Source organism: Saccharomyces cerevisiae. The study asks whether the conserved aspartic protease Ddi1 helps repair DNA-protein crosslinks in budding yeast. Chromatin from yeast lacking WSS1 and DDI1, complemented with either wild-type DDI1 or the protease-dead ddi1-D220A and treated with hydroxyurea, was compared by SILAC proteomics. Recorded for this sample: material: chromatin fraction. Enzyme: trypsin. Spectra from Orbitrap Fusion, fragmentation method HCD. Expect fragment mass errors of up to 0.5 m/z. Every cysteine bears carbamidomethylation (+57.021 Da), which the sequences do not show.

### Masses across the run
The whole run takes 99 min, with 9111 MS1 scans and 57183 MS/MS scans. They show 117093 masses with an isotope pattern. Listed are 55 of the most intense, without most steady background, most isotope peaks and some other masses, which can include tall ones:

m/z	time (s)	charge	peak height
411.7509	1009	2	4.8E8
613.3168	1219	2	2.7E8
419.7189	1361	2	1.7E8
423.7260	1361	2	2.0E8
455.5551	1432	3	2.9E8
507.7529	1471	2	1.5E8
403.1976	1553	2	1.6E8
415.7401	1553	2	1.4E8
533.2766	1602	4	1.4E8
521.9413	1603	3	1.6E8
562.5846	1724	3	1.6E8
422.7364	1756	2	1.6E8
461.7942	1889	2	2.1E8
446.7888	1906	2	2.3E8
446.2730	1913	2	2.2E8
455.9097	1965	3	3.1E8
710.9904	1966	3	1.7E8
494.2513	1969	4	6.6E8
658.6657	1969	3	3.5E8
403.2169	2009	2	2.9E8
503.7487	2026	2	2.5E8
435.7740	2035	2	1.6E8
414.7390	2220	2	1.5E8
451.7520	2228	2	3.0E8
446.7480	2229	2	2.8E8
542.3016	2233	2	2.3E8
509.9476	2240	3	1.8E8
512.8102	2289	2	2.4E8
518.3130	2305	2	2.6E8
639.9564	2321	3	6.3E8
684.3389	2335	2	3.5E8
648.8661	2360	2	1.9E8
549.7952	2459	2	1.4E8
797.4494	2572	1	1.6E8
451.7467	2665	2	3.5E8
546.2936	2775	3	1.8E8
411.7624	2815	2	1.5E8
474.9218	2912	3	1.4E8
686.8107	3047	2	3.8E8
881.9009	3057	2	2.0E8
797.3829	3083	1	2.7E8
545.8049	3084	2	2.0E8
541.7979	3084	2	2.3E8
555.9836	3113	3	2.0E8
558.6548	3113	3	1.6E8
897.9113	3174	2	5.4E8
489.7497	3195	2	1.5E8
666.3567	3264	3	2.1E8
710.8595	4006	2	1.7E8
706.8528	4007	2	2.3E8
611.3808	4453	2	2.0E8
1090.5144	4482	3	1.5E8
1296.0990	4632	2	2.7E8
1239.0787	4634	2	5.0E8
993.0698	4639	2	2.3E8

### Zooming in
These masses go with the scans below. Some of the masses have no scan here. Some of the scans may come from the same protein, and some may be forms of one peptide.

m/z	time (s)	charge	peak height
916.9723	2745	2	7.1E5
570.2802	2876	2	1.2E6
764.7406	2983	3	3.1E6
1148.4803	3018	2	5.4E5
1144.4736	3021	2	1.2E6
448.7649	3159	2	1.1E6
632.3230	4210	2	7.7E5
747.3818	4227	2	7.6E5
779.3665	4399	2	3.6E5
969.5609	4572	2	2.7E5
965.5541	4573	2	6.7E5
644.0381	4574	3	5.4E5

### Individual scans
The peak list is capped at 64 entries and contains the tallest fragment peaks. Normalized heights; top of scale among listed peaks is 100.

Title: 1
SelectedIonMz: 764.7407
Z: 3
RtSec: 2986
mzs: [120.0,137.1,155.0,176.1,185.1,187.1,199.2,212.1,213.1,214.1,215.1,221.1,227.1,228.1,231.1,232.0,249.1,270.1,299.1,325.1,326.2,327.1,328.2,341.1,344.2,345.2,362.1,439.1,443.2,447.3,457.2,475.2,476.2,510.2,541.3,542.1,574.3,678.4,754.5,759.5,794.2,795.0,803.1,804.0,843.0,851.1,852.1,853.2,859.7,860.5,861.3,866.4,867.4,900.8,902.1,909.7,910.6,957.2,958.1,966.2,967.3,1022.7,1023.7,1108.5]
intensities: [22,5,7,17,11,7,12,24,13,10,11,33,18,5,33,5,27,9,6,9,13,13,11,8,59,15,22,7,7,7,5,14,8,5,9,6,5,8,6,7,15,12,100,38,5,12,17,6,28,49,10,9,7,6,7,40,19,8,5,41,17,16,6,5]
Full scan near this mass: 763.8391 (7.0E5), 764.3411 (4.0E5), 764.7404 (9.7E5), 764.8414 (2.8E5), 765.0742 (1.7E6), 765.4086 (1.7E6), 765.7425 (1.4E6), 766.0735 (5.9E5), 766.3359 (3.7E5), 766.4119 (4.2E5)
Peak annotations:
y(1) +K(+8) 155.0
y(2) +D 270.1
y(3) +A 341.1
y(5) +SL 541.3
y(6) +H 678.4
y(8) +TS 866.4
y(10) +NQ 1108.5
y(14)(2+) 754.5
y(15)(2+) +P 803.1
y(16)(2+) +N 859.7
y(17)(2+) +V 909.7
y(18)(2+) +L 966.2
y(19)(2+) +I 1022.7
b(2) +FT 249.1
b(3) +I 362.1
b(4) +L 475.2
b(5) +V 574.3
y(1)-18 137.1
y(16)-18(2+) 851.1
b(2)-18 231.1
b(3)-18 344.2
b(4)-18 457.2
a(2) 221.1
a(4) 447.3
F immonium 120.0
Likeliest peptide: FTILVNPNIATNQTSHSLADK(+8) (99%)
From: Carbamoyl phosphate synthase arginine-specific large chain (CPA2, P03965)

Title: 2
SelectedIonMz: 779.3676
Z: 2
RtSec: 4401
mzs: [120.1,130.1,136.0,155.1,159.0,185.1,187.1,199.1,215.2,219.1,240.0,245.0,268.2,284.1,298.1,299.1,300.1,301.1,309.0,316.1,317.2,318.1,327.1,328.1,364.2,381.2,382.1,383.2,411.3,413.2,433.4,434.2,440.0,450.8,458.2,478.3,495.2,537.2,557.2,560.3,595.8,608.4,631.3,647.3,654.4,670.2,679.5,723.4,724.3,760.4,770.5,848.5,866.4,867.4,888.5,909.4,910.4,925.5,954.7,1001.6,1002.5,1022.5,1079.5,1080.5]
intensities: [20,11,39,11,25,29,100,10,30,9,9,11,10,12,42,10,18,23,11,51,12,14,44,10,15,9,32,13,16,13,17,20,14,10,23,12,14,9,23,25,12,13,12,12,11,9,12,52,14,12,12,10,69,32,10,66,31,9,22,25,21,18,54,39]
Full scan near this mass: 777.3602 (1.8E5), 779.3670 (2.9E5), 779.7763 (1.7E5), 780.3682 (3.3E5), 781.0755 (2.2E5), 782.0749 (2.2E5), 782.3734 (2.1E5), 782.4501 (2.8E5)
Peak annotations:
y(1) +R(+10) 185.1
y(2) +D 300.1
y(3) +L 413.2
y(4) +F 560.3
y(5) +Y 723.4
y(6) +W 909.4
y(7) +L 1022.5
y(8) +G 1079.5
b(2) +AD 187.1
b(3) +E 316.1
b(3)-18 298.1
b(6)-18 631.3
parent-18(2+) 770.5
F immonium 120.1
Y immonium 136.0
y(5) isotope 724.3
y(6) isotope 910.4
y(8) isotope 1080.5
Likeliest peptide: ADEYGLWYFLDR(+10) (99%)
From: Very long-chain fatty acid transport protein (FAT1, P38225)

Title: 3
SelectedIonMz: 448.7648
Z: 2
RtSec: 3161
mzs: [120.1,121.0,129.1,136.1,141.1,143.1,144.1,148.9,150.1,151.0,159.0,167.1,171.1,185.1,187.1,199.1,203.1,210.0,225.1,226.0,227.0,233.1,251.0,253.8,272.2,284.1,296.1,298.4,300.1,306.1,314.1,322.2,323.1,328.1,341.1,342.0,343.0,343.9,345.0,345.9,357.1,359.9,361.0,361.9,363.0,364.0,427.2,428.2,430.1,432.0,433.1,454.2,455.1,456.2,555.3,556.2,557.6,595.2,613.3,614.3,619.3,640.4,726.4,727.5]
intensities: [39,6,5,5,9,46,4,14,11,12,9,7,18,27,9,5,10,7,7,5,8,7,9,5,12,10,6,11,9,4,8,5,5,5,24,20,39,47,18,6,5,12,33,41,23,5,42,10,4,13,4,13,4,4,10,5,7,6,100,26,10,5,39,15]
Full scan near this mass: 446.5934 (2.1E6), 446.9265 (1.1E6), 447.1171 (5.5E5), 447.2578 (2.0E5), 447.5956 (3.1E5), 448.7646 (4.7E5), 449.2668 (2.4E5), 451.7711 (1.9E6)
Peak annotations:
y(1) +R(+10) 185.1
y(2) +E 314.1
y(3) +L 427.2
y(4) +W 613.3
y(5) +I 726.4
b(2) +GL 171.1
b(3) +I 284.1
y(1)-18 167.1
y(2)-18 296.1
y(4)-18 595.2
a(2) 143.1
a(5) 555.3
W immonium 159.0
y(3) isotope 428.2
y(4) isotope 614.3
y(5) isotope 727.5
Likeliest peptide: GLIWLER(+10) (99%)
From: Chromatin structure-remodeling complex protein RSC58 (RSC58, Q07979)

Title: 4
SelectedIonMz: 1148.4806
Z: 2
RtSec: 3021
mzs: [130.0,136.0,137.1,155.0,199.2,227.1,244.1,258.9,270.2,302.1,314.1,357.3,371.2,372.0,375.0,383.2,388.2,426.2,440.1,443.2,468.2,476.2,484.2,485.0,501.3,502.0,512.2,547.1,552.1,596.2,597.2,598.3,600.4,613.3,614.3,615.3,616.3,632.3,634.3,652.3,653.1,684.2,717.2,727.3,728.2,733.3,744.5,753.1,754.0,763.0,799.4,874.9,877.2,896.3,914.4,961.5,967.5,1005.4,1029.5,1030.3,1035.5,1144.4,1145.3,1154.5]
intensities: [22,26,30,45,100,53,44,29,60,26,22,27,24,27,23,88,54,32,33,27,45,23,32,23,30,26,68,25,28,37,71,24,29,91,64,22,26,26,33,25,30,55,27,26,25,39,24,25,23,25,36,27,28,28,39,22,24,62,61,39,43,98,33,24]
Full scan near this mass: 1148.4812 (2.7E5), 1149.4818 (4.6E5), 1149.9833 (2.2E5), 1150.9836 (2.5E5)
Peak annotations:
y(1) +K(+8) 155.0
y(2) +D 270.2
y(3) +L 383.2
y(4) +E 512.2
y(5) +T 613.3
y(6) +A 684.2
y(7) +D 799.4
y(8) +D 914.4
y(9) +D 1029.5
y(10) +D 1144.4
y(18)(2+) 1035.5
b(2) +LL 227.1
b(3) +S 314.1
b(4) +G 371.2
y(1)-18 137.1
y(8)-18 896.3
b(5)-17 468.2
b(6)-18 596.2
b(6)-17 597.2
b(7)-18 727.3
a(2) 199.2
a(9) 961.5
Y immonium 136.0
b(6)-17 isotope 598.3
y(9) isotope 1030.3
y(10) isotope 1145.3
Likeliest peptide: LLSGNEMDEYDDDDATELDK(+8) (99%)
From: Chromatin structure-remodeling complex protein RSC58 (RSC58, Q07979)

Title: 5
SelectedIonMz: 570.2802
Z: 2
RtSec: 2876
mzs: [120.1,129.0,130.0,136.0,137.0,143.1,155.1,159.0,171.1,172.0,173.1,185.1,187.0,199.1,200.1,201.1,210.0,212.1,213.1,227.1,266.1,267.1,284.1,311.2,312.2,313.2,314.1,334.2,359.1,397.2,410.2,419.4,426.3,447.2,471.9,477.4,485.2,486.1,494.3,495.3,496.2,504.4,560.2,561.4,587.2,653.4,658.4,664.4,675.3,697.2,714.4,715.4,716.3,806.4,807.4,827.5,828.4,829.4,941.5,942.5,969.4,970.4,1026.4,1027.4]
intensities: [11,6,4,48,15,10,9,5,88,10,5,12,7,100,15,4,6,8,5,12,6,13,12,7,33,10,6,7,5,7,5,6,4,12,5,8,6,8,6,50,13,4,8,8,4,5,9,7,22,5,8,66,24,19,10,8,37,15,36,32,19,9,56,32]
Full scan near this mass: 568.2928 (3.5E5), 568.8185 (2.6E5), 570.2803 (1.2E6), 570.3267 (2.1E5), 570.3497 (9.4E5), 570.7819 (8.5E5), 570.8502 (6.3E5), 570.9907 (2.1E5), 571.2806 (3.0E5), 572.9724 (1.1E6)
Peak annotations:
y(1) +K(+8) 155.1
y(2) +E 284.1
y(3) +Y 447.2
y(4) +L 560.2
y(5) +D 675.3
y(6) +M 806.4
y(7) +Y 969.4
y(7)(2+) 485.2
y(8) +G 1026.4
b(2) +IG 171.1
b(3) +Y 334.2
y(2)-18 266.1
y(2)-17 267.1
a(2) 143.1
Y immonium 136.0
y(6) isotope 807.4
y(7) isotope 970.4
y(8) isotope 1027.4
Likeliest peptide: IGYMDLYEK(+8) (99%)
From: Chromatin structure-remodeling complex protein RSC58 (RSC58, Q07979)

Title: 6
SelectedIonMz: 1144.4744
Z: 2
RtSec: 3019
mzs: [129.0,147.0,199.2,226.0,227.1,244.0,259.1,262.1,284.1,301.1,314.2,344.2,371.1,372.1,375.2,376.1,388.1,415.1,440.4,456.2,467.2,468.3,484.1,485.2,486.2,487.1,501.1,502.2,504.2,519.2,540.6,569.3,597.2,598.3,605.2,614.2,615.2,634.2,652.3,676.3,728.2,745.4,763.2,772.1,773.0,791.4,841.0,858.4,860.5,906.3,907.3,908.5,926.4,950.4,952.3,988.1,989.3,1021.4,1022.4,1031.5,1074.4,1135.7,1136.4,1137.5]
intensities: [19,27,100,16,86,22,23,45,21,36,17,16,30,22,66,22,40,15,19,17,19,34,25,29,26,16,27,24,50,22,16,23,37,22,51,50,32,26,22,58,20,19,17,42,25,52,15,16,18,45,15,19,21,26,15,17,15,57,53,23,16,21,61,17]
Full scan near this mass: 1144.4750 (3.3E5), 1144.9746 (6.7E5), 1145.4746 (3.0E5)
Relative to scan 4, this peptide measures about 8.01 Da lighter. Recurring here: that scan's b(2), b(3) and b(4). Moved by the same mass: scan 4's y(1) to 147.0, y(2) to 262.1, y(3) to 375.2, y(4) to 504.2, y(5) to 605.2.
Peak annotations:
y(1) +K 147.0
y(2) +D 262.1
y(3) +L 375.2
y(4) +E 504.2
y(5) +T 605.2
y(6) +A 676.3
y(7) +D 791.4
y(8) +D 906.3
y(9) +D 1021.4
y(10) +D 1136.4
y(17)(2+) 988.1
y(18)(2+) +S 1031.5
b(2) +LL 227.1
b(3) +S 314.2
b(4) +G 371.1
b(5) +N 485.2
b(6) +E 614.2
b(7) +M 745.4
y(1)-18 129.0
b(5)-18 467.2
b(5)-17 468.3
b(6)-17 597.2
b(7)-17 728.2
a(2) 199.2
parent-18(2+) 1135.7
y(3) isotope 376.1
y(8) isotope 907.3
y(10) isotope 1137.5
Likeliest peptide: LLSGNEMDEYDDDDATELDK (99%)
From: Chromatin structure-remodeling complex protein RSC58 (RSC58, Q07979)

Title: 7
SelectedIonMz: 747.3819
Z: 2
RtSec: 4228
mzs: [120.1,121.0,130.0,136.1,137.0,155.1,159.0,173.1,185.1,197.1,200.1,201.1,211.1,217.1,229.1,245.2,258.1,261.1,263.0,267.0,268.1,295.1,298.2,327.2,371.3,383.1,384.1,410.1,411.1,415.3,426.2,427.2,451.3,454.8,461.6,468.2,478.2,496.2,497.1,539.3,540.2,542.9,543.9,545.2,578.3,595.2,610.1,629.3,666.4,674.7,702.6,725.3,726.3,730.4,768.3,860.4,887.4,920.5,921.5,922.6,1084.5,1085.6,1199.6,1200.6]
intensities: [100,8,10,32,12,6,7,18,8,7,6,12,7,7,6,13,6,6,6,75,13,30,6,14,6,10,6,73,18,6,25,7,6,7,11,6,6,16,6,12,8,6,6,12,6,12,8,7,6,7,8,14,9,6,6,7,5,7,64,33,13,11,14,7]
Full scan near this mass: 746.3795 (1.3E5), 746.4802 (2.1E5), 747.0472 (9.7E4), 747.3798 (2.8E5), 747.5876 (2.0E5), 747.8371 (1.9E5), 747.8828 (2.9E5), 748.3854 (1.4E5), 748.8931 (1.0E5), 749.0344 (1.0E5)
Peak annotations:
y(1) +K(+8) 155.1
y(3) +GD 327.2
y(4) +V 426.2
y(5) +L 539.3
y(6) +W 725.3
y(8) +PV 921.5
y(9) +Y 1084.5
y(9)(2+) 542.9
y(10) +D 1199.6
b(2) +FF 295.1
b(3) +D 410.1
a(2) 267.0
a(4) 545.2
Y immonium 136.1
W immonium 159.0
b(3) isotope 411.1
y(4) isotope 427.2
y(8) isotope 922.6
y(9) isotope 1085.6
y(10) isotope 1200.6
Likeliest peptide: FFDYPVWLVGDK(+8) (99%)
From: Transcriptional regulator URE2 (URE2, P23202)

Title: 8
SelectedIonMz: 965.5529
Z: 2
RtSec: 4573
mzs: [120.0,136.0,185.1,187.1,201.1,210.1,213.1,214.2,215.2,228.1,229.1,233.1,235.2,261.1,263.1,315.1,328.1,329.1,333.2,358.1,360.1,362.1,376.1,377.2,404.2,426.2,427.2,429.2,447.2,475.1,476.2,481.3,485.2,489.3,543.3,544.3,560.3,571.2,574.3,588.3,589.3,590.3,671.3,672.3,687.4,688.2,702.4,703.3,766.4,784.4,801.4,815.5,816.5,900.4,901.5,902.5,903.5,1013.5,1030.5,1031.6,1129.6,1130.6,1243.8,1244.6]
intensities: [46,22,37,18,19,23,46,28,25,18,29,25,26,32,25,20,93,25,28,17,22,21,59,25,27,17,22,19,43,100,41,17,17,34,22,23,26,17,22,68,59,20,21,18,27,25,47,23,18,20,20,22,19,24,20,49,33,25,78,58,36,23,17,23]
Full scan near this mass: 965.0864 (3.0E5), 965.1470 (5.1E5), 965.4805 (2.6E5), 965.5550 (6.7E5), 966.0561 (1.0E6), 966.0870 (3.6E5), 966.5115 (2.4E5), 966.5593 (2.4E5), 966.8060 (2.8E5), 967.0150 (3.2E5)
Peak annotations:
y(3) +SVK 333.2
y(4) +A 404.2
y(6) +NA 589.3
y(7) +L 702.4
y(8) +I 815.5
y(9) +S 902.5
y(10) +Q 1030.5
y(11) +V 1129.6
y(12) +N 1243.8
b(2) +LV 213.1
b(3) +D 328.1
b(5) +FL 588.3
b(6) +V 687.4
b(7) +N 801.4
b(8) +V 900.4
y(2)-18 228.1
y(2)-17 229.1
y(3)-18 315.1
y(10)-17 1013.5
b(7)-17 784.4
a(2) 185.1
a(4) 447.2
a(5) 560.3
y(5) or b(4) 475.1
y(6)-18 or b(5)-17 571.2
F immonium 120.0
y(6) isotope 590.3
y(7) isotope 703.3
y(9) isotope 903.5
y(10) isotope 1031.6
y(11) isotope 1130.6
Likeliest peptide: LVDFLVNVQSILNAASVK (99%)
From: Chromatin structure-remodeling complex protein RSC58 (RSC58, Q07979)

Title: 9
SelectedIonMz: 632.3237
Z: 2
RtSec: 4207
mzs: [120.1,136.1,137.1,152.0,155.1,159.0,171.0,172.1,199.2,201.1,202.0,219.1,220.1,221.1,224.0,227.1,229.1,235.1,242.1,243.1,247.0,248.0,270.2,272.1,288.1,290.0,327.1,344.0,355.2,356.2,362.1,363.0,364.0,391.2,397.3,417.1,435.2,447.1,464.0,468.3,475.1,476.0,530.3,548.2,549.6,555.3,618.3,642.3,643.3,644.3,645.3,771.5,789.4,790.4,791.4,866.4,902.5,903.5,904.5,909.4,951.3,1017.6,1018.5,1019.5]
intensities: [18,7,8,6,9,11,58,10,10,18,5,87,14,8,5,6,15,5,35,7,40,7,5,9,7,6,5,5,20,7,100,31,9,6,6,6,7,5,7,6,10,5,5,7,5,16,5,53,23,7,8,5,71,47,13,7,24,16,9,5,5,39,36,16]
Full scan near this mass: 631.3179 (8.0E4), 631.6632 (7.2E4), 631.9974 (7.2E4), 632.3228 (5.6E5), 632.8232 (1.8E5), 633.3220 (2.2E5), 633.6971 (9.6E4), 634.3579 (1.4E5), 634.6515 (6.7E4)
Peak annotations:
y(1) +K(+8) 155.1
y(2) +S 242.1
y(3) +I 355.2
y(4) +I 468.3
y(5) +S 555.3
y(6) +S 642.3
y(7) +F 789.4
y(8) +L 902.5
y(9) +D 1017.6
b(2) +DM 247.0
b(3) +D 362.1
b(4) +L 475.1
b(8) 909.4
y(1)-18 137.1
y(2)-18 224.0
y(7)-18 771.5
b(2)-18 229.1
b(3)-18 344.0
a(2) 219.1
a(4) 447.1
F immonium 120.1
b(3) isotope 363.0
y(6) isotope 643.3
y(7) isotope 790.4
y(8) isotope 903.5
Likeliest peptide: DMDLFSSIISK(+8) (99%)
From: Chromatin structure-remodeling complex protein RSC58 (RSC58, Q07979)

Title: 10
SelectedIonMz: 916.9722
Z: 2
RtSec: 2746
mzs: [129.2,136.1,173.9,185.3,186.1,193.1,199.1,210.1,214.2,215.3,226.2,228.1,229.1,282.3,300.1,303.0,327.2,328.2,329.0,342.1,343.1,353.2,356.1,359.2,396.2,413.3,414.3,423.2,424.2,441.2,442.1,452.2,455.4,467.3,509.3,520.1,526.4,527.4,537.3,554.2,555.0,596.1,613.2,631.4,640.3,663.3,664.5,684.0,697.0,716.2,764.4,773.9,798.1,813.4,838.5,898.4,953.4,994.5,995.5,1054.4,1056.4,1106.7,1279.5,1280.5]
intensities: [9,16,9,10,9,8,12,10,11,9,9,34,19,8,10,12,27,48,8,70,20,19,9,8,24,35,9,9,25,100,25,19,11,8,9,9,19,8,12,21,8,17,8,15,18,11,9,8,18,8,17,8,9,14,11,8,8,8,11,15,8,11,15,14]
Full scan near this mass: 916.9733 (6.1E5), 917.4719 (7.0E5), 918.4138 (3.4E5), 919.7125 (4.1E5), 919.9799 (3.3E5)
Peak annotations:
y(2) +PR(+10) 282.3
y(3) +A 353.2
y(5) +NE 596.1
y(7) +IE 838.5
y(8) +D 953.4
y(9) +T 1054.4
y(11) +PQ 1279.5
y(11)(2+) 640.3
y(12)(2+) +L 697.0
b(2) +IN 228.1
b(3) +N 342.1
b(4) +V 441.2
b(5) +L 554.2
b(9) 995.5
b(2)-18 210.1
b(4)-18 423.2
b(4)-17 424.2
b(5)-17 537.3
a(5) 526.4
b(4) isotope 442.1
b(5) isotope 555.0
y(11) isotope 1280.5
Likeliest peptide: INNVLPQTDIENEAPR(+10) (99%)
From: Chromatin structure-remodeling complex protein RSC58 (RSC58, Q07979)

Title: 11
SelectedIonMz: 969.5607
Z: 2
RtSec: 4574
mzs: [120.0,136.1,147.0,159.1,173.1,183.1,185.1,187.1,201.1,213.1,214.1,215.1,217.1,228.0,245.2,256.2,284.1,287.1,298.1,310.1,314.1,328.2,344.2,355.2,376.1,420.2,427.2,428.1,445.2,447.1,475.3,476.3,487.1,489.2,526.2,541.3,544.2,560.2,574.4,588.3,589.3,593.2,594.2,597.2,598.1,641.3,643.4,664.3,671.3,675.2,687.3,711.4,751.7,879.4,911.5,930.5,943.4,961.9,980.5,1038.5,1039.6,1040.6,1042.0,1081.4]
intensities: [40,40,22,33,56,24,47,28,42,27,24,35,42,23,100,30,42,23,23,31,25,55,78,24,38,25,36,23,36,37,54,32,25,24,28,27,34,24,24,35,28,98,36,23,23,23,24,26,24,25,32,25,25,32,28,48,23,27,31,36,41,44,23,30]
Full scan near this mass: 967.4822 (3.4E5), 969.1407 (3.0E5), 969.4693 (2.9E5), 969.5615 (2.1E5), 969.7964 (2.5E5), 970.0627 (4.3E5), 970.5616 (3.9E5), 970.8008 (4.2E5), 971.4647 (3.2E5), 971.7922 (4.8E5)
Compared with scan 8, this peptide measures about 8.02 Da heavier. Shared peaks include that scan's b(2), b(3), b(5) and b(6). Moved by the same mass: that scan's y(6) to 597.2, y(10) to 1038.5.
Peak annotations:
y(6) 597.2
y(10) 1038.5
b(2) +LV 213.1
b(3) +D 328.2
b(4) +F 475.3
b(5) +L 588.3
b(6) +V 687.3
b(3)-18 310.1
a(2) 185.1
a(5) 560.2
F immonium 120.0
Likeliest peptide: LVDFLVNVQSILNAASVK(+8) (60%)
From: Chromatin structure-remodeling complex protein RSC58 (RSC58, Q07979), if the peptide is right

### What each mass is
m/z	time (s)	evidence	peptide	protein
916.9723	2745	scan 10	INNVLPQTDIENEAPR(+10)	RSC58
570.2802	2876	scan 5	IGYMDLYEK(+8)	RSC58
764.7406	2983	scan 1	FTILVNPNIATNQTSHSLADK(+8)	CPA2
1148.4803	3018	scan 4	LLSGNEMDEYDDDDATELDK(+8)	RSC58
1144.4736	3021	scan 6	LLSGNEMDEYDDDDATELDK	RSC58
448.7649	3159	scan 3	GLIWLER(+10)	RSC58
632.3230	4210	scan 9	DMDLFSSIISK(+8)	RSC58
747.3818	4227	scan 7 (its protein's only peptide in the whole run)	FFDYPVWLVGDK(+8)	URE2 (rests on one peptide)
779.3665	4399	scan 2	ADEYGLWYFLDR(+10)	FAT1
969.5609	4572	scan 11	LVDFLVNVQSILNAASVK(+8) (uncertain)	RSC58, if the peptide is right
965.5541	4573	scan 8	LVDFLVNVQSILNAASVK	RSC58
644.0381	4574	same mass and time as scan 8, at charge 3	LVDFLVNVQSILNAASVK	RSC58

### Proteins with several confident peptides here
- Scans 3, 4, 5, 6, 8, 9 and 10: 6 peptides of Chromatin structure-remodeling complex protein RSC58 (RSC58, Q07979). These scans cover residues 10-27, 155-174, 201-211, 228-243 and 307-322 of its 502 residues. Scan 11 may belong here too.